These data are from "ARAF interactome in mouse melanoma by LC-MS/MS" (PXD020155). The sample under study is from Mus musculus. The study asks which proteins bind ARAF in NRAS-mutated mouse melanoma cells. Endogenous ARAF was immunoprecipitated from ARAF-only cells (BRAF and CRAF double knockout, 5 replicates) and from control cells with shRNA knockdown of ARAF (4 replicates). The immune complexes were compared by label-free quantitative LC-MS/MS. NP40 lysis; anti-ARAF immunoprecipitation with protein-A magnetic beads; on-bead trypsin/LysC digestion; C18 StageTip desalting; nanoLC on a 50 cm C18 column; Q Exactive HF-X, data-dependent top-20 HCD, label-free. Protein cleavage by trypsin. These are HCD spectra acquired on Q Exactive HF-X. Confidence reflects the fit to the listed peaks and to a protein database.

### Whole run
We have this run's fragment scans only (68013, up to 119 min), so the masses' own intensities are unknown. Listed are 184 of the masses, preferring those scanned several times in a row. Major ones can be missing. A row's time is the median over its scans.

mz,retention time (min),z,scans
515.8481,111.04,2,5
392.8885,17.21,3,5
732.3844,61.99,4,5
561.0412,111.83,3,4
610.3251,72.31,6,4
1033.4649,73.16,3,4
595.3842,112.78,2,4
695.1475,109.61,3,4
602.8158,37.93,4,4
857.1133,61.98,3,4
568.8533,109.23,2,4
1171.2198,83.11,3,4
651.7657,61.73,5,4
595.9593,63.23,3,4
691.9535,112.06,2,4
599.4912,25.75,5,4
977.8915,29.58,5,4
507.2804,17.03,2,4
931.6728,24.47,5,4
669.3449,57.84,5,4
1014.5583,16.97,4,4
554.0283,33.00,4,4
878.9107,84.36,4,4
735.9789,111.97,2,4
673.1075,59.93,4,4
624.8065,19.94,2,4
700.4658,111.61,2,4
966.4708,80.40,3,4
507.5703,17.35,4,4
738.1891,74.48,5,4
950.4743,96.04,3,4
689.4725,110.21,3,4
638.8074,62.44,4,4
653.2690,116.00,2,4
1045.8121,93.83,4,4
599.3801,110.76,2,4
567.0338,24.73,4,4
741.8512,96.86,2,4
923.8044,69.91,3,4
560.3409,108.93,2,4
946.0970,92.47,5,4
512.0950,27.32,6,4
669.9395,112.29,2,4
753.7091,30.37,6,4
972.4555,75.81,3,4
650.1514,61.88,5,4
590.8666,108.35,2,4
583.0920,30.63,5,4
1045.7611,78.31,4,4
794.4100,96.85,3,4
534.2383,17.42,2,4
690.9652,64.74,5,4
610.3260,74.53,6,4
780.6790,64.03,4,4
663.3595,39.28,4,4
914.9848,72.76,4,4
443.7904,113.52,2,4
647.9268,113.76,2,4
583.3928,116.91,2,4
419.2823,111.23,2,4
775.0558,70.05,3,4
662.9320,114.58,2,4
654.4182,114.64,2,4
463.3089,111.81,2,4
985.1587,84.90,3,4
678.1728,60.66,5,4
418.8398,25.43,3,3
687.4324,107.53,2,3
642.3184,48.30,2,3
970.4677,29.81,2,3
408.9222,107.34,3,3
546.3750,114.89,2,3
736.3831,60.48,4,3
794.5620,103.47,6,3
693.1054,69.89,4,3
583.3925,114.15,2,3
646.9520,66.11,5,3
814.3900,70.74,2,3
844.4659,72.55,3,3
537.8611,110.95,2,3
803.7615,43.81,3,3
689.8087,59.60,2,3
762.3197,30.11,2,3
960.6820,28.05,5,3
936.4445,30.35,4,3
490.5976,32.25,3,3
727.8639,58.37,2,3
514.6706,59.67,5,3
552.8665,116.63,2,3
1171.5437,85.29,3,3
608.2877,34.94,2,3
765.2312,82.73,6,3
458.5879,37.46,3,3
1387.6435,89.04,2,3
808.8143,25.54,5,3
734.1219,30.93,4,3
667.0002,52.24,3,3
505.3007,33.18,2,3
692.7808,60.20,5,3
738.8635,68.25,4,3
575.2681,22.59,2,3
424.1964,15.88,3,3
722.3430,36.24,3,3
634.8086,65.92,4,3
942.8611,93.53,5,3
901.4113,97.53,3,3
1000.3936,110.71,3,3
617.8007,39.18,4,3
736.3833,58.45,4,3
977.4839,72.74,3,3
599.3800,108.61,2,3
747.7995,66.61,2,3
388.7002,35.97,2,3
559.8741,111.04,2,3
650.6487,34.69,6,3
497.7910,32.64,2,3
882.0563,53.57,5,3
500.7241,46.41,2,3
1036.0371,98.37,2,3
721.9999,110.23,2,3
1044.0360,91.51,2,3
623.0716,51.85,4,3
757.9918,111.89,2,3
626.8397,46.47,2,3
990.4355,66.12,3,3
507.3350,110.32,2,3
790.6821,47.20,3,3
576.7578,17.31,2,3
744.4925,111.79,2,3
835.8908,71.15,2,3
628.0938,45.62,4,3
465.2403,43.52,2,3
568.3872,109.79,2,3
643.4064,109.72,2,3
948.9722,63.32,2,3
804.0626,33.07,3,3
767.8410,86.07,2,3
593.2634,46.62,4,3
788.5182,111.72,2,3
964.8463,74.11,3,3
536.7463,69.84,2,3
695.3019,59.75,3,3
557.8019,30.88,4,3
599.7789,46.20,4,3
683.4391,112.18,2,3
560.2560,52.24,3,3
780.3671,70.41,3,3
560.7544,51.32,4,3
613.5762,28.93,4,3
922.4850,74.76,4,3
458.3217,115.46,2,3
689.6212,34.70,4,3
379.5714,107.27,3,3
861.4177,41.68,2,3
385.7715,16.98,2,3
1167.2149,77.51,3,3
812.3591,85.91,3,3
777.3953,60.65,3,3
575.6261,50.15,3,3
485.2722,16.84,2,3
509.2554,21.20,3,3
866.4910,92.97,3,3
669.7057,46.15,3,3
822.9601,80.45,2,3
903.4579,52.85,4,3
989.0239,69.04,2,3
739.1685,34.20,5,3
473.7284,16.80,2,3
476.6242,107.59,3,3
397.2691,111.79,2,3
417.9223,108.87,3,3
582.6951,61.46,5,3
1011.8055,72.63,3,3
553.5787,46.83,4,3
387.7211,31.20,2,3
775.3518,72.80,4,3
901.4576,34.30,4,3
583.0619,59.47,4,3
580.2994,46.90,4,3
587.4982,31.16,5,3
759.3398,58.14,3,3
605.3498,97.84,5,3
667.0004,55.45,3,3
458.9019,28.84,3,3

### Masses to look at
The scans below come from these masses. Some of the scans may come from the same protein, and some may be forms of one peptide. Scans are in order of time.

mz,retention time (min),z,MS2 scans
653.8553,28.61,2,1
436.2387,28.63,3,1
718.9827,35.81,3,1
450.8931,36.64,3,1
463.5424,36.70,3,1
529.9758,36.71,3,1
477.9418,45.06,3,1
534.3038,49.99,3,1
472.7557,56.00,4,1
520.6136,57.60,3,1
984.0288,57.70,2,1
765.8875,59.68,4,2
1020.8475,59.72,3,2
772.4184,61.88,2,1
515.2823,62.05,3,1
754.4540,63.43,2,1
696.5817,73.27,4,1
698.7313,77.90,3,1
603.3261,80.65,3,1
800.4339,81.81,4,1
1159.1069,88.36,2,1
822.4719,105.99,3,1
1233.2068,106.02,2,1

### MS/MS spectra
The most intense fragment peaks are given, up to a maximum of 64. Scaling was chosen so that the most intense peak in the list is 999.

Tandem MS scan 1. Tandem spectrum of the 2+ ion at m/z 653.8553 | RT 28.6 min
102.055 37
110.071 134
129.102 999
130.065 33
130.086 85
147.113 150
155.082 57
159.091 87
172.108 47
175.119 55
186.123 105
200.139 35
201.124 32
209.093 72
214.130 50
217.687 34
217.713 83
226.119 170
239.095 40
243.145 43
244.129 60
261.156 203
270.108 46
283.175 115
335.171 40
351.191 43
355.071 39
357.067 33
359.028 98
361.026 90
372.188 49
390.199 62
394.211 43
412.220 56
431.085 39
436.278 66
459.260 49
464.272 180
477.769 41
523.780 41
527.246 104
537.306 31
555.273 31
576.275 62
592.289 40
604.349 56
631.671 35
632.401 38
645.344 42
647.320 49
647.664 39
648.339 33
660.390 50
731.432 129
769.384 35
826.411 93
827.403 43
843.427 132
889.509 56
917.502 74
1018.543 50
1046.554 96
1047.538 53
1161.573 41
Labelled peaks: {"E immonium": 102.055, "H immonium": 110.071, "y(1)-H2O": 129.102, "y(1)-NH3": 130.086, "y(1)": 147.113, "W immonium": 159.091, "b(2)": 214.130, "y(2)-H2O": 243.145, "y(2)-NH3": 244.129, "y(2)": 261.156, "b(3)": 351.191, "y(3)-H2O": 372.188, "y(3)": 390.199, "a(4)": 436.278, "b(8) 2+": 459.260, "b(4)": 464.272, "b(9) 2+": 523.780, "y(4)": 576.275, "a(6)": 632.401, "parent-NH3 2+": 645.344, "y(5)": 647.320, "b(6)": 660.390, "b(7)": 731.432, "y(7)-NH3": 826.411, "y(7)": 843.427, "b(8)": 917.502, "b(9)": 1046.554}
What it could be:
#1 GRHIPVAWENK (confidence 99%)
Source protein: HECT domain E3 ubiquitin protein ligase 4 (Hectd4, E9Q2E4)

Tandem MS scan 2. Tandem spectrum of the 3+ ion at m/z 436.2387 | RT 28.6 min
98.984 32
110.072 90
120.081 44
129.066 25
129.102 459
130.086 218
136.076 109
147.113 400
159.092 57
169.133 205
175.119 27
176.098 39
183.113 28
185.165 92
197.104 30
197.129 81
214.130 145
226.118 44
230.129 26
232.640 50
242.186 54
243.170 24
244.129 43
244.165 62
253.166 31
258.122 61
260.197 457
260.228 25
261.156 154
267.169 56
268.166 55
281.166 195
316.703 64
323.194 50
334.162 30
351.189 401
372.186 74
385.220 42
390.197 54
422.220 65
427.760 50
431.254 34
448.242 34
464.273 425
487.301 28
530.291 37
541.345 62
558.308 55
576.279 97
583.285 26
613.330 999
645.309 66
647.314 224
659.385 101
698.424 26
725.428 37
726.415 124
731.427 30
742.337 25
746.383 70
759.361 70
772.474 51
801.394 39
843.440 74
Same neutral mass as scan 1, in a different charge state and at about the same time. Shared peaks include scan 1's b(4), b(7), y(1), y(2), y(3), y(4), y(5) and y(7).
Labelled peaks: {"H immonium": 110.072, "y(1)-H2O": 129.102, "y(1)-NH3": 130.086, "y(1)": 147.113, "W immonium": 159.092, "PV-CO internal": 169.133, "b(3) 2+": 176.098, "b(2)-NH3": 197.104, "PV internal": 197.129, "b(2)": 214.130, "AW-CO internal": 230.129, "b(4) 2+": 232.640, "y(2)-NH3": 244.129, "AW internal": 258.122, "y(2)": 261.156, "PVA internal": 268.166, "b(5) 2+": 281.166, "a(3)": 323.194, "b(3)-NH3": 334.162, "b(3)": 351.189, "y(3)-H2O": 372.186, "y(3)": 390.197, "y(7) 2+": 422.220, "b(4)": 464.273, "y(4)": 576.279, "PVAWE internal": 583.285, "y(5)": 647.314, "b(7)": 731.427, "y(6)": 746.383, "y(7)": 843.440}
What it could be:
#1 GRHIPVAWENK (confidence 99%)
Source protein: HECT domain E3 ubiquitin protein ligase 4 (Hectd4, E9Q2E4)

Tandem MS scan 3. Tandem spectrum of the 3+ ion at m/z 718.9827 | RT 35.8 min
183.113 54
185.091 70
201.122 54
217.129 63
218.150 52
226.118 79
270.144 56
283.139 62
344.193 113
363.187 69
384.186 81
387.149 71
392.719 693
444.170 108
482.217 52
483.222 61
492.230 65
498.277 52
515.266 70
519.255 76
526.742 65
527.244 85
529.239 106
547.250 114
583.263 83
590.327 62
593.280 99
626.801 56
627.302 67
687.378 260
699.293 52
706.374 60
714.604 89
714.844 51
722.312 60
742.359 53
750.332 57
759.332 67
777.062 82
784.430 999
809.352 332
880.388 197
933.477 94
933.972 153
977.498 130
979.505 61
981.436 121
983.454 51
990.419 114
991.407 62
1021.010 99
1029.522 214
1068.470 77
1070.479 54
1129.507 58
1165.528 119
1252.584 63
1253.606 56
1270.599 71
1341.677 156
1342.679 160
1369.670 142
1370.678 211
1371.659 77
Labelled peaks: {"GPA internal": 226.118, "GGPA internal": 283.139, "y(3)": 363.187, "b(5)": 384.186, "PSSD internal": 387.149, "y(9)-H2O 2+": 482.217, "y(4)": 492.230, "a(6)": 519.255, "b(6)-H2O": 529.239, "b(6)": 547.250, "y(11) 2+": 583.263, "y(5)": 593.280, "y(6)": 722.312, "y(7)": 809.352, "y(8)": 880.388, "y(9)": 981.436, "b(11)": 990.419, "y(10)": 1068.470, "y(11)": 1165.528}
What it could be:
#1 TGGPAYGPSSDPSTASETESEK (confidence 99%)
Source protein: FMR1 autosomal homolog 2 (Fxr2, A0A991EKZ2)

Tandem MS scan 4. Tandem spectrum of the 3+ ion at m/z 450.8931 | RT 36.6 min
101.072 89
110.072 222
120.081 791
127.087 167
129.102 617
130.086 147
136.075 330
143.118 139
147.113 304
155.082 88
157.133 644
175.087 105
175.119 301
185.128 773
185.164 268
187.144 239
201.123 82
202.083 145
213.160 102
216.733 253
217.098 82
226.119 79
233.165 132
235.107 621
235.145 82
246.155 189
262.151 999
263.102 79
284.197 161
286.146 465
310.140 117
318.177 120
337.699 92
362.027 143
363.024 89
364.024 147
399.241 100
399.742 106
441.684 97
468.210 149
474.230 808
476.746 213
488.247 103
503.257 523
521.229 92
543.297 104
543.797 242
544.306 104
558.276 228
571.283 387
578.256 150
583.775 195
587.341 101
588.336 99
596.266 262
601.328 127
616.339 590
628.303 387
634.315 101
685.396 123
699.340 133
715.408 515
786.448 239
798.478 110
Labelled peaks: {"a(2)": 157.133, "y(1)": 175.119, "b(2)": 185.128, "AGP internal": 226.119, "y(2)": 262.151, "y(5) 2+": 286.146, "PPD internal": 310.140, "PPDGT internal": 468.210, "y(4)": 474.230, "y(5)": 571.283, "y(12) 2+": 583.775, "y(6)": 628.303, "b(7)-H2O": 634.315, "y(7)": 699.340}
What it could be:
#1 IAPPDGTAGPPDSR (confidence 99%)
Source protein: HECT domain E3 ubiquitin protein ligase 4 (Hectd4, E9Q2E4)

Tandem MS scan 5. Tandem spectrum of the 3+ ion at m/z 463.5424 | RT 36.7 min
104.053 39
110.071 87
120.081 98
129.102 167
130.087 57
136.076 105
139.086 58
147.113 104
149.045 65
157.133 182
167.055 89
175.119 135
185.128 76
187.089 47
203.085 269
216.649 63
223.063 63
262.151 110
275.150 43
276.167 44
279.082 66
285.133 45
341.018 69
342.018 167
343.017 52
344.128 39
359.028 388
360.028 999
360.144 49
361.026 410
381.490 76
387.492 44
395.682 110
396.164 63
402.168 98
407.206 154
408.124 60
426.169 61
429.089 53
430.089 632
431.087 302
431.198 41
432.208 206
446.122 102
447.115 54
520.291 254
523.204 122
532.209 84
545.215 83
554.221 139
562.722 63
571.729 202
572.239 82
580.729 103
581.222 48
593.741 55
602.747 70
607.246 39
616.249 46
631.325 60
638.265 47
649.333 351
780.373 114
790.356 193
Labelled peaks: {"a(2)": 157.133, "y(1)": 175.119, "b(2)": 185.128, "y(2)": 262.151, "y(7)-H2O 2+": 360.144, "y(12) 3+": 402.168, "y(11)-H2O 2+": 545.215, "y(11) 2+": 554.221, "y(12)-H2O 2+": 593.741, "y(12) 2+": 602.747, "y(13) 2+": 638.265}
What it could be:
#1 IAPPDGTAGPPDSR and a calcium ion in place of two protons (+37.947 Da), position not fixed by the fragments (confidence 40%)
#2 anything else (confidence 60%)
Source protein: HECT domain E3 ubiquitin protein ligase 4 (Hectd4, E9Q2E4), if the peptide is right

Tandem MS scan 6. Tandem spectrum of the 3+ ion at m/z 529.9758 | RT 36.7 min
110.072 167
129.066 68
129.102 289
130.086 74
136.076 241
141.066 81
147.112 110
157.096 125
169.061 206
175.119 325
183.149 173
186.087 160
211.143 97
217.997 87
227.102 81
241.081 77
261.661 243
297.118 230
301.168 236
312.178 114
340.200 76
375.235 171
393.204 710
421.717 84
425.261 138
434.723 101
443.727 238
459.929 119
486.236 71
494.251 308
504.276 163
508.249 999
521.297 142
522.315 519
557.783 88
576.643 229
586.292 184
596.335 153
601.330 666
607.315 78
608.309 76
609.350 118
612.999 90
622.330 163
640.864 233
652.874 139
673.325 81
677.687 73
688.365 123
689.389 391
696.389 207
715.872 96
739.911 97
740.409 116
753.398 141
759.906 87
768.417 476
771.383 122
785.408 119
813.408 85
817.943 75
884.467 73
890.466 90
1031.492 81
Labelled peaks: {"y(1)": 175.119, "a(2)": 183.149, "b(2)": 211.143, "y(6) 2+": 340.200, "y(14) 3+": 459.929, "y(10) 2+": 521.297, "y(13) 2+": 640.864, "y(14) 2+": 689.389}
What it could be:
#1 LPPPAAPPPAPPPGRR (confidence 90%)
Source protein: FMR1 autosomal homolog 2 (Fxr2, A0A991EKZ2)

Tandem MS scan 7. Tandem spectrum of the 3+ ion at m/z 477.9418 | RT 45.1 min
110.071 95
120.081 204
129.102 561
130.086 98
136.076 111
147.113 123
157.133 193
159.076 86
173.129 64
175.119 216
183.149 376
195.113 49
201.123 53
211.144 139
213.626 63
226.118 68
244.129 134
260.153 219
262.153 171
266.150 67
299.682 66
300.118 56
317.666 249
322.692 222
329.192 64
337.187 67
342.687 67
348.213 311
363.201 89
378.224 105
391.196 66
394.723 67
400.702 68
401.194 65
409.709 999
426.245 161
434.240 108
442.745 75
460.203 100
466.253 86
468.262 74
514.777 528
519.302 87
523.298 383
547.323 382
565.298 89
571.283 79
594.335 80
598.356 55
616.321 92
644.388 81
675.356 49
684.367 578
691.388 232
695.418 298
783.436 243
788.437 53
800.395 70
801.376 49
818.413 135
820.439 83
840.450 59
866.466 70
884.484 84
Compared with scan 6, this peptide measures about 156.10 Da lighter. Recurring here: scan 6's b(2) and y(1). Moved by the same mass, divided by the ion's charge: scan 6's y(6) 2+ to 262.153 (y(5) 2+ here).
Labelled peaks: {"y(1)": 175.119, "a(2)": 183.149, "b(2)": 211.144, "y(4) 2+": 213.626, "y(5) 2+": 262.153, "PPA internal": 266.150, "y(3)": 329.192, "PPAA internal": 337.187, "PPPA internal": 363.201, "y(8) 2+": 394.723, "y(4)": 426.245, "PPPAA internal": 434.240, "y(5)": 523.298, "b(6)": 547.323, "y(6)": 594.335, "y(7)": 691.388, "y(8)": 788.437}
What it could be:
#1 LPPPAAPPPAPPPGR (confidence 99%)
Source protein: FMR1 autosomal homolog 2 (Fxr2, A0A991EKZ2)
Probable co-eluting peptide: IGRIEDVTPIPSDSTRR, 4+, precursor 478.76. Ions: y(4) 519.302, b(6) 684.367, b(7) 783.436, y(7) 818.413, b(8) 884.484

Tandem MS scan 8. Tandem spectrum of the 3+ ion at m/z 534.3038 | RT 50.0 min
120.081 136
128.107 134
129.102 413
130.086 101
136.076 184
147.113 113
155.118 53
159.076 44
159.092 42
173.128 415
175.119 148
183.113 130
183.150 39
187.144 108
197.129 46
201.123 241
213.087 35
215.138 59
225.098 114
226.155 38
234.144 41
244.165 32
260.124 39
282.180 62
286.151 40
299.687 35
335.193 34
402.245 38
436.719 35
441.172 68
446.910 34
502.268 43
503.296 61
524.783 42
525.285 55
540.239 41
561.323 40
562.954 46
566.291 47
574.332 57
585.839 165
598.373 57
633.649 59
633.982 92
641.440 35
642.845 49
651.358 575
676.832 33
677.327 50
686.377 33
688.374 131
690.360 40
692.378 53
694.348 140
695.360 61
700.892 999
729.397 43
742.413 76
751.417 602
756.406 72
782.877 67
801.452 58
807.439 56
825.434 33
Labelled peaks: {"a(2)": 173.128, "y(1)": 175.119, "b(2)-H2O": 183.113, "b(2)": 201.123, "b(3)-H2O": 282.180, "y(2)-NH3": 286.151, "y(3)": 402.245, "y(4)": 503.296, "y(5)": 574.332, "y(10) 2+": 585.839, "y(11)-NH3 2+": 642.845, "y(11) 2+": 651.358, "y(6)": 688.374, "y(12)-NH3 2+": 692.378, "y(12) 2+": 700.892, "y(13)-H2O 2+": 742.413, "y(13) 2+": 751.417, "y(7)": 801.452}
What it could be:
#1 VTVMNRVLNATVQR (confidence 99%)
Source protein: HECT domain E3 ubiquitin protein ligase 4 (Hectd4, E9Q2E4)
Probable co-eluting peptide: TGTIQDYIR, 2+, precursor 533.78. Ions: b(2) 159.076, b(3) 260.124, y(4) 566.291, y(5) 694.348, y(6) 807.439

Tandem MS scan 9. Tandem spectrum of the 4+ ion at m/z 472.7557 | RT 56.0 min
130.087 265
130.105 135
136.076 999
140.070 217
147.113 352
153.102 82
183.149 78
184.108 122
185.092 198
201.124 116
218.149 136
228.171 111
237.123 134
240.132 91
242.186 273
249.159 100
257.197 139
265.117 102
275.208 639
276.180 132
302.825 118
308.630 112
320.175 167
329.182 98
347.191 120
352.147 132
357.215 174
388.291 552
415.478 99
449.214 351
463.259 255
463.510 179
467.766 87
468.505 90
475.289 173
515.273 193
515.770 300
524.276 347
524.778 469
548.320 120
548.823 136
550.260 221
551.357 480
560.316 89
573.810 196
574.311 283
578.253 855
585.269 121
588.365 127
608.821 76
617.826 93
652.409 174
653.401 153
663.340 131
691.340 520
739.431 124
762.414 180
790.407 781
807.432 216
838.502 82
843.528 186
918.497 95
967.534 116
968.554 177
Labelled peaks: {"y(1)-NH3": 130.087, "Y immonium": 136.076, "y(1)": 147.113, "y(2)-NH3": 201.124, "y(2)": 218.149, "y(3)-H2O": 329.182, "y(3)": 347.191, "y(15) 4+": 415.478, "y(4)": 475.289, "b(11)-H2O 2+": 585.269, "y(5)": 588.365, "b(14)-H2O 2+": 762.414, "y(8)": 843.528}
What it could be:
#1 QTPM(ox)YAHSIAALLKEAK (confidence 90%)
Source protein: HECT domain E3 ubiquitin protein ligase 4 (Hectd4, E9Q2E4)

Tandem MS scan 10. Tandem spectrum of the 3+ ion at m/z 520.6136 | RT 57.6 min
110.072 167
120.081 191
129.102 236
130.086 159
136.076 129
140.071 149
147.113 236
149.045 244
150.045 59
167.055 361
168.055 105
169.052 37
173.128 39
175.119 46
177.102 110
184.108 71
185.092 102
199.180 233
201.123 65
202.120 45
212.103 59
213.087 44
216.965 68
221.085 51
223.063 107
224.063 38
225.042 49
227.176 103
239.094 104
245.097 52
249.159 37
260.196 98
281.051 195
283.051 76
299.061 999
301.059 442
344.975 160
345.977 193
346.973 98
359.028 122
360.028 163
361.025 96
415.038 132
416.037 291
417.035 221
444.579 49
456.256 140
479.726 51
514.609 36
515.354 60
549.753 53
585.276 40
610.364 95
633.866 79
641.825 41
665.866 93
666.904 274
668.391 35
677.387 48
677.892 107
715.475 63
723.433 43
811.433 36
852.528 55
Against scan 9, the neutral mass is about 328.17 Da lighter. Shared peaks include scan 9's y(1). Shifted by that mass: scan 9's y(5) to 260.196 (y(2) here), y(8) to 515.354 (y(5) here).
Labelled peaks: {"H immonium": 110.072, "y(1)-H2O": 129.102, "y(1)-NH3": 130.086, "Y immonium": 136.076, "y(1)": 147.113, "a(2)": 202.120, "b(2)-H2O": 212.103, "b(2)-NH3": 213.087, "y(2)": 260.196, "parent-H2O 3+": 514.609, "y(5)": 515.354, "b(10)-H2O 2+": 549.753, "b(11)-H2O 2+": 585.276, "y(12)-CH4SO 2+": 633.866, "y(12) 2+": 665.866, "y(7)": 715.475, "y(8)": 852.528}
What it could be:
#1 QTPM(ox)YAHSIAALLK (confidence 90%)
Source protein: HECT domain E3 ubiquitin protein ligase 4 (Hectd4, E9Q2E4)

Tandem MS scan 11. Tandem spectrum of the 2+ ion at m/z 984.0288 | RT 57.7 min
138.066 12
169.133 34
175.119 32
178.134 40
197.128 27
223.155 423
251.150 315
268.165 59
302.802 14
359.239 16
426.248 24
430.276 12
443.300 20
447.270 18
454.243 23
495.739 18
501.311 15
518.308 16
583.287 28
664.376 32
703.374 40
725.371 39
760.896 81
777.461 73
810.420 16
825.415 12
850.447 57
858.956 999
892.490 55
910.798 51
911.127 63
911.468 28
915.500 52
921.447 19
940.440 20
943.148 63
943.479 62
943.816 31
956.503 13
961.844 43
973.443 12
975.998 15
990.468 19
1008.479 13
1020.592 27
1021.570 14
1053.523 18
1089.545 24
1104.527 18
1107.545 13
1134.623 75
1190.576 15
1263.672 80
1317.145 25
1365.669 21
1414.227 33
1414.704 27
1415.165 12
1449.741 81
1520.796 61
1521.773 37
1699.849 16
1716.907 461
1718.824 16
Labelled peaks: {"PV-CO internal": 169.133, "y(1)": 175.119, "PV internal": 197.128, "a(2)": 223.155, "b(2)": 251.150, "PVA internal": 268.165, "y(3)": 359.239, "y(4)": 430.276, "b(4)": 447.270, "PVAW internal": 454.243, "y(5)": 501.311, "b(5)": 518.308, "PVAWE internal": 583.287, "y(6)": 664.376, "y(12) 2+": 725.371, "y(13) 2+": 760.896, "y(7)": 777.461, "y(14) 2+": 810.420, "y(15)-NH3 2+": 850.447, "y(15) 2+": 858.956, "y(8)": 892.490, "y(16) 2+": 915.500, "y(9)": 1020.592, "y(10)": 1134.623, "y(11)": 1263.672, "y(12)": 1449.741, "y(13)": 1520.796, "y(15)": 1716.907}
What it could be:
#1 HIPVAWENKDIYAAAIR (confidence 99%)
Source protein: HECT domain E3 ubiquitin protein ligase 4 (Hectd4, E9Q2E4)

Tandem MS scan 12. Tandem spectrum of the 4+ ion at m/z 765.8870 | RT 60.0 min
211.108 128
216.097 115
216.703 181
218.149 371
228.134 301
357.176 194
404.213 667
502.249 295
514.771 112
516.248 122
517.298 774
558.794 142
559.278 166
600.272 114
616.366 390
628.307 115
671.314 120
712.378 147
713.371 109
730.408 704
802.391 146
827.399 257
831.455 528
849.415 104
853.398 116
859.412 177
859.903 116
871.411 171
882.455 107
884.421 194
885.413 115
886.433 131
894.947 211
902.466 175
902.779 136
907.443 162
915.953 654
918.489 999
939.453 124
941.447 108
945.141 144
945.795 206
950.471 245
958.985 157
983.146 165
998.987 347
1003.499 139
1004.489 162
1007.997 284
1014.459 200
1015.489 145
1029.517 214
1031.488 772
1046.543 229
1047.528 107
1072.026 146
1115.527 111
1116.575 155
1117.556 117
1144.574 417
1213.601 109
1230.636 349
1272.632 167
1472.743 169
Labelled peaks: {"b(3)": 357.176, "b(12)-NH3 2+": 628.307, "y(6)": 827.399, "b(16)-NH3 2+": 886.433, "b(16) 2+": 894.947, "y(7)": 941.447, "b(9)": 950.471, "b(18) 2+": 958.985, "b(10)-H2O": 1029.517, "b(10)": 1047.528, "a(11)": 1116.575, "b(11)": 1144.574, "b(12)": 1272.632}
What it could be:
#1 EQVQIGAHSPPQFRVNGAISNFEEFQK as its M+3 isotope (confidence 85%)
#2 anything else (confidence 15%)
Source protein: Phosphate-regulating neutral endopeptidase PHEX (Phex, P70669)

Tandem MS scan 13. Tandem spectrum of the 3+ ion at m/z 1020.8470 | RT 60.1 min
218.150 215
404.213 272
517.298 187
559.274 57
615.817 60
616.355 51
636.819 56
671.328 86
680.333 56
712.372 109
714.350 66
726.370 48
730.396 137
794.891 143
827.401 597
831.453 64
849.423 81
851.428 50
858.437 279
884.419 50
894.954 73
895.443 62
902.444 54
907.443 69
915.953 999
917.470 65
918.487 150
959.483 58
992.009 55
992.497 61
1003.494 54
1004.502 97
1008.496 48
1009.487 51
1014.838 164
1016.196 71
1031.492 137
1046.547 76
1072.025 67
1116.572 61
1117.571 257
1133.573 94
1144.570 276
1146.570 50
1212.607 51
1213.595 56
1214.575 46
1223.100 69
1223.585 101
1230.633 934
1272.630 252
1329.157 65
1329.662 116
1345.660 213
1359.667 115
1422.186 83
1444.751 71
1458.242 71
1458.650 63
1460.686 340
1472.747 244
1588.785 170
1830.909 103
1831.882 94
Labelled peaks: {"b(12) 2+": 636.819, "y(5)": 680.333, "b(7)": 726.370, "y(6)": 827.401, "b(16) 2+": 894.954, "a(11)": 1116.572, "a(11) isotope": 1117.571, "b(11)": 1144.570, "y(10)": 1212.607, "b(12)": 1272.630}
What it could be:
#1 EQVQIGAHSPPQFRVNGAISNFEEFQK as its M+3 isotope (confidence 20%)
#2 EQVQIGAHSPPQFRVN(deam)GAISNFEEFQK as its M+2 isotope (confidence 5%)
#3 anything else (confidence 75%)
Source protein: Phosphate-regulating neutral endopeptidase PHEX (Phex, P70669), if the peptide is right

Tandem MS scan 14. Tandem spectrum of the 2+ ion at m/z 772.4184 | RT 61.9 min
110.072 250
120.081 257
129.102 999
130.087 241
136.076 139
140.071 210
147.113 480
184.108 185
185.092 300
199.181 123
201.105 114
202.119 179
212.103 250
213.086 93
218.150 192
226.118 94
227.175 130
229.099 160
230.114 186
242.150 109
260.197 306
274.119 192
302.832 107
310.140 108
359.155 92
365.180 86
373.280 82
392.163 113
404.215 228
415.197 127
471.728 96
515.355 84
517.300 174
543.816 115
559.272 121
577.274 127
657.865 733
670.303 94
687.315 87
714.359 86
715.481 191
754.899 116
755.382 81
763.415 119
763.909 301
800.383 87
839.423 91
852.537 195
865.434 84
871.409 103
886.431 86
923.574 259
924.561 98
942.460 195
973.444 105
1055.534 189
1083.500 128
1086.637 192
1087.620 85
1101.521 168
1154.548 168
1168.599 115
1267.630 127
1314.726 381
Relative to scan 10, the neutral mass is about 16.00 Da lighter. The peaks in common include that scan's y(1), y(2), y(5), y(7) and y(8). Shifted by that mass, divided by the ion's charge: scan 10's y(12) 2+ to 657.865.
Labelled peaks: {"H immonium": 110.072, "y(1)-H2O": 129.102, "y(1)-NH3": 130.087, "Y immonium": 136.076, "y(1)": 147.113, "LL-CO internal": 199.181, "PM-CO internal": 201.105, "a(2)": 202.119, "b(2)-H2O": 212.103, "b(2)-NH3": 213.086, "LL internal": 227.175, "PM internal": 229.099, "b(2)": 230.114, "y(2)": 260.197, "b(3)-NH3": 310.140, "y(3)": 373.280, "PMY internal": 392.163, "y(5)": 515.355, "y(10) 2+": 543.816, "b(11)-H2O 2+": 577.274, "y(12) 2+": 657.865, "y(7)": 715.481, "parent-H2O 2+": 763.415, "parent-NH3 2+": 763.909, "y(8)": 852.537, "y(9)": 923.574, "b(10)-NH3": 1083.500, "y(10)": 1086.637, "b(11)-NH3": 1154.548, "b(12)-NH3": 1267.630, "y(12)": 1314.726}
What it could be:
#1 QTPMYAHSIAALLK (confidence 99%)
Source protein: HECT domain E3 ubiquitin protein ligase 4 (Hectd4, E9Q2E4)

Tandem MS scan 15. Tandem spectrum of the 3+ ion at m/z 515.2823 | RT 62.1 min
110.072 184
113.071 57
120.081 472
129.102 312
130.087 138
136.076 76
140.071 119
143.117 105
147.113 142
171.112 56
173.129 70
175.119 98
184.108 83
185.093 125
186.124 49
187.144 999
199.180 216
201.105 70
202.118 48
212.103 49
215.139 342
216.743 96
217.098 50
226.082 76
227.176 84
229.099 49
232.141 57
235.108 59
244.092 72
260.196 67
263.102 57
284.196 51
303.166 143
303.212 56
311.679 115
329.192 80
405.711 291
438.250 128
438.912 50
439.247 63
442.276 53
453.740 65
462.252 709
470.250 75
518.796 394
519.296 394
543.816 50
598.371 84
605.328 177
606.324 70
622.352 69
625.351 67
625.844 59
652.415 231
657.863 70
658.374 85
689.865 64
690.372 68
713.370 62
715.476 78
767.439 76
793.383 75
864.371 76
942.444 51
Same neutral mass as scan 14, at another charge and at about the same time. Recurring here: that scan's y(1), y(2), y(7), y(10) 2+ and y(12) 2+.
Labelled peaks: {"H immonium": 110.072, "y(1)-H2O": 129.102, "y(1)-NH3": 130.087, "Y immonium": 136.076, "y(1)": 147.113, "y(3) 2+": 187.144, "a(2)": 202.118, "b(2)-H2O": 212.103, "y(2)": 260.196, "y(12) 3+": 438.912, "y(12) 3+ isotope": 439.247, "y(10) 2+": 543.816, "y(12) 2+": 657.863, "y(7)": 715.476}
What it could be:
#1 QTPMYAHSIAALLK (confidence 90%)
Source protein: HECT domain E3 ubiquitin protein ligase 4 (Hectd4, E9Q2E4)

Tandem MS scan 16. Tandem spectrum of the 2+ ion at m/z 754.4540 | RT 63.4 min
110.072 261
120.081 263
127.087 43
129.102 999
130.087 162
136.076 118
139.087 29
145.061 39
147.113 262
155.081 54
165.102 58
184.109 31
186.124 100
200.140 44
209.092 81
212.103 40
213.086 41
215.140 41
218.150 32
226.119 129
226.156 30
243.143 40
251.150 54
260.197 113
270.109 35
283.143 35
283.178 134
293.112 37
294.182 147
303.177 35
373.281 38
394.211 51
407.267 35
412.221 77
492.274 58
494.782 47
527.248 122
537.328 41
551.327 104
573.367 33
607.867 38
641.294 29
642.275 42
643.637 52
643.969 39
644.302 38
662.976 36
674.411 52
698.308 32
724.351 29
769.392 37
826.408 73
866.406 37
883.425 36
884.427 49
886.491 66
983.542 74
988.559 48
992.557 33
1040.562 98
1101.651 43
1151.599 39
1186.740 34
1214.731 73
Labelled peaks: {"F immonium": 120.081, "y(1)-H2O": 129.102, "y(1)-NH3": 130.087, "Y immonium": 136.076, "y(1)": 147.113, "b(2)-NH3": 226.119, "b(2)": 243.143, "y(2)": 294.182, "y(3)": 407.267, "b(8) 2+": 494.782, "b(9) 2+": 551.327, "b(10) 2+": 607.867, "b(8)": 988.559, "b(9)": 1101.651, "a(10)": 1186.740, "b(10)": 1214.731}
What it could be:
#1 KNRIAIYELLFK (confidence 90%)
Source protein: Small ribosomal subunit protein eS10 (Rps10, P63325)

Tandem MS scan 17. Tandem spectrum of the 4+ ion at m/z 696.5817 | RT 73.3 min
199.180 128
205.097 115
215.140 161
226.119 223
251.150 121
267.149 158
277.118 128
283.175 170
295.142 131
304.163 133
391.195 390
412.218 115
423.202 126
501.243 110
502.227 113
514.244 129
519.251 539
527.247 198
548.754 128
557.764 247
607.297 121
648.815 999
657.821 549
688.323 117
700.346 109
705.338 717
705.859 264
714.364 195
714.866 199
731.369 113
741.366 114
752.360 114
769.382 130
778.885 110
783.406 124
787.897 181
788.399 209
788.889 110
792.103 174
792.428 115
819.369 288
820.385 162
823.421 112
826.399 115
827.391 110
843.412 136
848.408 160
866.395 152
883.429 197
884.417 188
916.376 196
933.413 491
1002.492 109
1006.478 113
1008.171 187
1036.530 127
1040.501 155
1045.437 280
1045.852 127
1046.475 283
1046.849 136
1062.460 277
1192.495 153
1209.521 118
Labelled peaks: {"b(2)": 205.097, "TI internal": 215.140, "FF-CO internal": 267.149, "FE internal": 277.118, "FF internal": 295.142, "b(3)": 304.163, "y(3)": 391.195, "y(4)-H2O": 501.243, "y(4)-NH3": 502.227, "b(9) 2+": 514.244, "y(4)": 519.251, "b(10)-H2O 2+": 548.754, "b(10) 2+": 557.764, "b(11) 2+": 607.297, "b(12)-H2O 2+": 648.815, "b(12) 2+": 657.821, "y(5)": 705.338, "b(13)-NH3 2+": 705.859, "b(13) 2+": 714.364, "b(13) 2+ isotope": 714.866, "b(14)-H2O 2+": 778.885, "b(7)": 783.406, "b(14) 2+": 787.897, "b(14) 2+ isotope": 788.399, "y(6)": 819.369, "y(13)-H2O 2+": 826.399, "b(21) 3+": 827.391, "y(7)-NH3": 916.376, "y(7)": 933.413, "y(8)-NH3": 1045.437, "y(8)": 1062.460, "y(9)-NH3": 1192.495, "y(9)": 1209.521}
What it could be:
#1 GFVKDVHEDSVTIFFENNWQSER (confidence 99%)
Source protein: FMR1 autosomal homolog 2 (Fxr2, A0A991EKZ2)

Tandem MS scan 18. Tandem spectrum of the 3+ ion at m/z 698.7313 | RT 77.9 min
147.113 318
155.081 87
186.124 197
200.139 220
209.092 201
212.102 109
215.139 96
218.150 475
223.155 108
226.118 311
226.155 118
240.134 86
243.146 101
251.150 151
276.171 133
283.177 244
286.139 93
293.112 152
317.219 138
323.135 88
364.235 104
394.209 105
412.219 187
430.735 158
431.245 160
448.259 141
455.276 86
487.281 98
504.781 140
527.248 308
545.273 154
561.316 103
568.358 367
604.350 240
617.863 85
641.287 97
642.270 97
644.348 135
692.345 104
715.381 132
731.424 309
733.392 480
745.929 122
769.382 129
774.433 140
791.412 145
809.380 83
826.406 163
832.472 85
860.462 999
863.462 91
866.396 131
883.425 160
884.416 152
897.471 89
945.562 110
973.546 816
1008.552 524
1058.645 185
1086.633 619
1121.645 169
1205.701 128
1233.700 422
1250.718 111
Labelled peaks: {"y(1)": 147.113, "y(2)-H2O": 200.139, "y(2)": 218.150, "b(5)-NH3 2+": 276.171, "EGV internal": 286.139, "YE internal": 293.112, "y(3)": 317.219, "b(7) 2+": 430.735, "y(8) 2+": 431.245, "y(4)": 448.259, "b(4)": 455.276, "b(8) 2+": 487.281, "y(9) 2+": 504.781, "y(10) 2+": 561.316, "b(5)": 568.358, "y(6)": 604.350, "y(11) 2+": 617.863, "y(7)-H2O": 715.381, "b(6)": 731.424, "y(7)": 733.392, "b(12) 2+": 745.929, "b(13) 2+": 774.433, "a(7)": 832.472, "b(7)": 860.462, "b(8)": 973.546, "y(9)": 1008.552, "b(9)": 1086.633, "y(10)": 1121.645, "a(10)": 1205.701, "b(10)": 1233.700}
What it could be:
#1 NRIAIYELLFKEGVMVAK (confidence 99%)
Source protein: Small ribosomal subunit protein eS10 (Rps10, P63325)

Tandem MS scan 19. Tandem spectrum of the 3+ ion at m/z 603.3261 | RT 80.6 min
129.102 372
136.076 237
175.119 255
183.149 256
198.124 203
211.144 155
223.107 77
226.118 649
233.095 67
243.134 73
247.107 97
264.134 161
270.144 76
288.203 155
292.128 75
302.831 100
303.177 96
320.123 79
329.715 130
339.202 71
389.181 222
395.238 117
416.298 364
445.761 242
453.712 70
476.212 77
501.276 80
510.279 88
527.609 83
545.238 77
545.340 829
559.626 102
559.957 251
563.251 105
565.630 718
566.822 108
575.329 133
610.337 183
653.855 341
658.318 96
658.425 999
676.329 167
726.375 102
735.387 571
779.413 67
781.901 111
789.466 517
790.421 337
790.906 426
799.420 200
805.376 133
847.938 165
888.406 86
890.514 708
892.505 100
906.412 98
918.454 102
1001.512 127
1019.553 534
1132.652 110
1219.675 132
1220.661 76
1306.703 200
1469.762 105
Labelled peaks: {"Y immonium": 136.076, "y(1)": 175.119, "a(2)": 183.149, "PQ-CO internal": 198.124, "b(2)": 211.144, "PQ internal": 226.118, "TM internal": 233.095, "LE internal": 243.134, "QY-CO internal": 264.134, "y(2)": 288.203, "QY internal": 292.128, "y(5) 2+": 329.715, "b(3)": 339.202, "PQY internal": 389.181, "y(6) 2+": 395.238, "y(3)": 416.298, "y(7) 2+": 445.761, "PQYS internal": 476.212, "y(8)-H2O 2+": 501.276, "y(8) 2+": 510.279, "y(4)": 545.340, "y(14) 3+": 565.630, "y(9) 2+": 566.822, "y(10) 2+": 610.337, "y(11) 2+": 653.855, "b(6)-H2O": 658.318, "y(5)": 658.425, "b(6)": 676.329, "y(12)-H2O 2+": 726.375, "y(12) 2+": 735.387, "y(6)": 789.466, "y(13)-NH3 2+": 790.906, "y(13) 2+": 799.420, "y(14) 2+": 847.938, "y(7)": 890.514, "b(8)": 918.454, "y(8)": 1019.553, "y(10)": 1219.675, "y(11)": 1306.703, "y(12)": 1469.762}
What it could be:
#1 LPQYSSLETMLEKLR (confidence 99%)
Source protein: HECT domain E3 ubiquitin protein ligase 4 (Hectd4, E9Q2E4)

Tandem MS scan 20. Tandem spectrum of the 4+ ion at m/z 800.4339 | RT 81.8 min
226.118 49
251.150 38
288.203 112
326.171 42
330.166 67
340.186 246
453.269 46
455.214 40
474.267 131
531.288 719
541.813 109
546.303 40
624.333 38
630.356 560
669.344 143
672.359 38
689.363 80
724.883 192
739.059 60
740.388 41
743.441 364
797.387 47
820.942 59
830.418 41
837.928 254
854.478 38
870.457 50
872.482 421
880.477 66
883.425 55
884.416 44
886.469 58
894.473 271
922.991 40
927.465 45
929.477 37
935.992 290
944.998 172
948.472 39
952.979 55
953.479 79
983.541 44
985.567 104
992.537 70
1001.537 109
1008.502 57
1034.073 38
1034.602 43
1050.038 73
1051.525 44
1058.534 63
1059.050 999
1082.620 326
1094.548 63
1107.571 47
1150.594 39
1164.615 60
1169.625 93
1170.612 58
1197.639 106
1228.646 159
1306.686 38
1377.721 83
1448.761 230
Labelled peaks: {"y(2)": 288.203, "LDP internal": 326.171, "TLD internal": 330.166, "PEI internal": 340.186, "PLEI internal": 453.269, "DPLE internal": 455.214, "y(4)": 474.267, "y(5)": 531.288, "y(10) 2+": 541.813, "y(6)": 630.356, "PEITLD internal": 669.344, "b(13) 2+": 689.363, "b(14) 2+": 724.883, "y(7)": 743.441, "b(16) 2+": 837.928, "y(8)-H2O": 854.478, "y(8)": 872.482, "b(17) 2+": 894.473, "b(18)-H2O 2+": 935.992, "b(18) 2+": 944.998, "y(9)": 985.567, "b(19)-H2O 2+": 992.537, "b(19) 2+": 1001.537, "b(20)-H2O 2+": 1050.038, "b(20) 2+": 1059.050, "y(10)": 1082.620, "b(21) 2+": 1107.571, "y(22)-NH3 2+": 1150.594, "b(11)": 1169.625, "y(11)": 1197.639, "b(23) 2+": 1228.646, "b(12)": 1306.686, "b(13)": 1377.721, "b(14)": 1448.761}
What it could be:
#1 VLNATVQRTADHAAPEITLDPLEIVGGEIR (confidence 99%)
Source protein: HECT domain E3 ubiquitin protein ligase 4 (Hectd4, E9Q2E4)

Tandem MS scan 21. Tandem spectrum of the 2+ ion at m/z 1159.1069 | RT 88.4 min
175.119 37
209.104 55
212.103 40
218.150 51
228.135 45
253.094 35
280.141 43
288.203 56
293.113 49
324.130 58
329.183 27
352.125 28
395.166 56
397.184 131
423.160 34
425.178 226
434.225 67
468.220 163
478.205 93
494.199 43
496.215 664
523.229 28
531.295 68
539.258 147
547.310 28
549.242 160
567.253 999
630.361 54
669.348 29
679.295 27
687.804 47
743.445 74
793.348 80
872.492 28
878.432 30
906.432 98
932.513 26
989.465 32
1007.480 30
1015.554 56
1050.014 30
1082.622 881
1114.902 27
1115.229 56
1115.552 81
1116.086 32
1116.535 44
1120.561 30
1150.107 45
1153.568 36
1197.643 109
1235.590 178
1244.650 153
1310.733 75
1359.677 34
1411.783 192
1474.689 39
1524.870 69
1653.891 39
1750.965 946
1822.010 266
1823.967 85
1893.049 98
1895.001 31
Against scan 20, the neutral mass is about 881.51 Da lighter. Shared peaks include that scan's y(2), y(5), y(6), y(7), y(8), y(10) and y(11). Moved by the same mass: that scan's b(12) to 425.178 (b(4) here), b(13) to 496.215 (b(5) here), b(14) to 567.253 (b(6) here).
Labelled peaks: {"y(1)": 175.119, "HA internal": 209.104, "DH internal": 253.094, "HAA internal": 280.141, "y(2)": 288.203, "ADH internal": 324.130, "ADHA internal": 395.166, "a(4)": 397.184, "b(4)": 425.178, "a(5)": 468.220, "b(5)-H2O": 478.205, "b(5)": 496.215, "y(5)": 531.295, "a(6)": 539.258, "b(6)-H2O": 549.242, "b(6)": 567.253, "y(6)": 630.361, "PEITLD internal": 669.348, "y(7)": 743.445, "b(8)": 793.348, "y(8)": 872.492, "a(9)": 878.432, "b(9)": 906.432, "b(10)-H2O": 989.465, "b(10)": 1007.480, "y(19) 2+": 1015.554, "y(10)": 1082.622, "b(11)": 1120.561, "parent-H2O 2+": 1150.107, "y(11)": 1197.643, "b(12)": 1235.590, "y(12)": 1310.733, "y(13)": 1411.783, "y(14)": 1524.870, "y(15)": 1653.891, "y(16)": 1750.965, "y(17)": 1822.010, "y(18)": 1893.049}
What it could be:
#1 TADHAAPEITLDPLEIVGGEIR (confidence 99%)
Source protein: HECT domain E3 ubiquitin protein ligase 4 (Hectd4, E9Q2E4)

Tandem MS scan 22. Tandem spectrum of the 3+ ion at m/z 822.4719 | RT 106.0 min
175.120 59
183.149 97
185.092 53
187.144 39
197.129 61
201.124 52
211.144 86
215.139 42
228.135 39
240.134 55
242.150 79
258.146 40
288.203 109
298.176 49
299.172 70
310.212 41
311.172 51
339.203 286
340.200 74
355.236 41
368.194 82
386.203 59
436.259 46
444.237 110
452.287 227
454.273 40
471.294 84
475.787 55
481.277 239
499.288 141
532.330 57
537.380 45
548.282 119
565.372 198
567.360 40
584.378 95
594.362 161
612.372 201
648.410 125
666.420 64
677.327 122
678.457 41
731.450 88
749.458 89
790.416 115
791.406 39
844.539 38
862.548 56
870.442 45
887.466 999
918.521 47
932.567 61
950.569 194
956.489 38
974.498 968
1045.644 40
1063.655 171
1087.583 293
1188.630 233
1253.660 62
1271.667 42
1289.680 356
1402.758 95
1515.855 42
Labelled peaks: {"y(1)": 175.120, "IP-CO internal": 183.149, "SP internal": 185.092, "LT-CO internal": 187.144, "LT-H2O internal": 197.129, "SI internal": 201.124, "IP internal": 211.144, "LT internal": 215.139, "GLG internal": 228.135, "LGS-H2O internal": 240.134, "b(3)": 242.150, "LGS internal": 258.146, "y(2)": 288.203, "LSP internal": 298.176, "b(4)": 299.172, "PLQ internal": 339.203, "LQL internal": 355.236, "b(5)-H2O": 368.194, "b(5)": 386.203, "y(7) 2+": 444.237, "IPLQ internal": 452.287, "a(6)": 471.294, "b(6)-H2O": 481.277, "b(6)": 499.288, "y(4)": 548.282, "PLQLL internal": 565.372, "a(7)": 584.378, "b(7)-H2O": 594.362, "b(7)": 612.372, "PLQLLT internal": 666.420, "y(5)": 677.327, "y(6)": 790.416, "y(7)-NH3": 870.442, "y(7)": 887.466, "y(16)-H2O 2+": 918.521, "b(10)": 950.569, "y(8)-H2O": 956.489, "y(8)": 974.498, "b(11)-H2O": 1045.644, "b(11)": 1063.655, "y(9)": 1087.583, "y(10)": 1188.630, "y(11)-H2O": 1271.667, "y(11)": 1289.680, "y(12)": 1402.758, "y(13)": 1515.855}
What it could be:
#1 AGLGSIIPLQLLTTLSPLEMELR (confidence 99%)
Source protein: HECT domain E3 ubiquitin protein ligase 4 (Hectd4, E9Q2E4)

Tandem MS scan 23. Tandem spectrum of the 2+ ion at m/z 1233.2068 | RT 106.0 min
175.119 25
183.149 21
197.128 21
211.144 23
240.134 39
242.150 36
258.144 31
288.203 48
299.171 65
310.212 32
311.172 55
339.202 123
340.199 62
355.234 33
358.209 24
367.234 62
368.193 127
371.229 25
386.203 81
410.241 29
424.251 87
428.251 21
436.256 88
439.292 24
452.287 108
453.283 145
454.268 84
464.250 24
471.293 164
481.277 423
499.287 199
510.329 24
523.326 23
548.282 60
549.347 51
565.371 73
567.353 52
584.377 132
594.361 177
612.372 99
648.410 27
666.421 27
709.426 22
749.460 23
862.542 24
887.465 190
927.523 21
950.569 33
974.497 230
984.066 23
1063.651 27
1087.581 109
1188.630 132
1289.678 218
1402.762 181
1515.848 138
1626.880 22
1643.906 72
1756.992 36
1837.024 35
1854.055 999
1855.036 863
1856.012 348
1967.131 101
Same neutral mass as scan 22, at another charge and at about the same time. Shared peaks include scan 22's y(4), y(7), y(8), y(9), y(10), y(11), y(12) and y(13).
Labelled peaks: {"y(1)": 175.119, "IP-CO internal": 183.149, "IP internal": 211.144, "LGS-H2O internal": 240.134, "b(3)": 242.150, "LGS internal": 258.144, "y(2)": 288.203, "b(4)": 299.171, "PLQ internal": 339.202, "LQL internal": 355.234, "a(5)": 358.209, "b(5)-H2O": 368.193, "LGSI internal": 371.229, "b(5)": 386.203, "IPLQ internal": 452.287, "a(6)": 471.293, "b(6)-H2O": 481.277, "b(6)": 499.287, "y(4)": 548.282, "PLQLL internal": 565.371, "a(7)": 584.377, "b(7)-H2O": 594.361, "b(7)": 612.372, "PLQLLT internal": 666.421, "b(8)": 709.426, "y(7)": 887.465, "y(16) 2+": 927.523, "b(10)": 950.569, "y(8)": 974.497, "y(17) 2+": 984.066, "b(11)": 1063.651, "y(9)": 1087.581, "y(10)": 1188.630, "y(11)": 1289.678, "y(12)": 1402.762, "y(13)": 1515.848, "y(14)-NH3": 1626.880, "y(14)": 1643.906, "y(15)": 1756.992, "y(16)-NH3": 1837.024, "y(16)": 1854.055, "y(17)": 1967.131}
What it could be:
#1 AGLGSIIPLQLLTTLSPLEMELR (confidence 99%)
Source protein: HECT domain E3 ubiquitin protein ligase 4 (Hectd4, E9Q2E4)

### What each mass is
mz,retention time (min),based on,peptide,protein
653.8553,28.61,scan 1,GRHIPVAWENK,Hectd4
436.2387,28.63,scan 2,GRHIPVAWENK,Hectd4
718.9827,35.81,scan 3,TGGPAYGPSSDPSTASETESEK,Fxr2
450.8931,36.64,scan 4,IAPPDGTAGPPDSR,Hectd4
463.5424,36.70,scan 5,IAPPDGTAGPPDSR with a calcium ion in place of two protons (+37.947 Da) (unlocalised) (only a guess),"Hectd4, if the peptide is right"
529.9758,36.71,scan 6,LPPPAAPPPAPPPGRR,Fxr2
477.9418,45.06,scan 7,LPPPAAPPPAPPPGR,Fxr2
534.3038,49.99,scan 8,VTVMNRVLNATVQR,Hectd4
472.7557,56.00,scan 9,QTPM(ox)YAHSIAALLKEAK,Hectd4
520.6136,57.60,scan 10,QTPM(ox)YAHSIAALLK,Hectd4
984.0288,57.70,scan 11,HIPVAWENKDIYAAAIR,Hectd4
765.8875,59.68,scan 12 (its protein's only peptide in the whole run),EQVQIGAHSPPQFRVNGAISNFEEFQK as its M+3 isotope,Phex (rests on one peptide)
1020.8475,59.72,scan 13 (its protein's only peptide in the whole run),EQVQIGAHSPPQFRVNGAISNFEEFQK as its M+3 isotope (only a guess),"Phex, if the peptide is right (rests on one peptide)"
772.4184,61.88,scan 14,QTPMYAHSIAALLK,Hectd4
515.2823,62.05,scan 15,QTPMYAHSIAALLK,Hectd4
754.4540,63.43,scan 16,KNRIAIYELLFK,Rps10
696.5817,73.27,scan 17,GFVKDVHEDSVTIFFENNWQSER,Fxr2
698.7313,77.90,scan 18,NRIAIYELLFKEGVMVAK,Rps10
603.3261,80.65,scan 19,LPQYSSLETMLEKLR,Hectd4
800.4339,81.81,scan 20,VLNATVQRTADHAAPEITLDPLEIVGGEIR,Hectd4
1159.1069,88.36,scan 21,TADHAAPEITLDPLEIVGGEIR,Hectd4
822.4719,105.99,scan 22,AGLGSIIPLQLLTTLSPLEMELR,Hectd4
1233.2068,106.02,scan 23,AGLGSIIPLQLLTTLSPLEMELR,Hectd4

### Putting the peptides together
- Scans 1, 2, 4, 8, 9, 10, 11, 14, 15, 19, 20, 21, 22 and 23: 10 peptides of HECT domain E3 ubiquitin protein ligase 4 (Hectd4, E9Q2E4). These scans cover residues 3962-3978, 3987-4022, 4228-4246, 4264-4286, 4366-4379 and 4392-4406 of its 4418 residues. Scan 5 may belong here too.
- Scans 3, 6, 7 and 17: 4 peptides of FMR1 autosomal homolog 2 (Fxr2, A0A991EKZ2). These scans cover residues 35-50, 103-125 and 515-536 of its 749 residues.
- Scans 16 and 18: 2 peptides of Small ribosomal subunit protein eS10 (Rps10, P63325). These scans cover residues 6-24 of its 165 residues.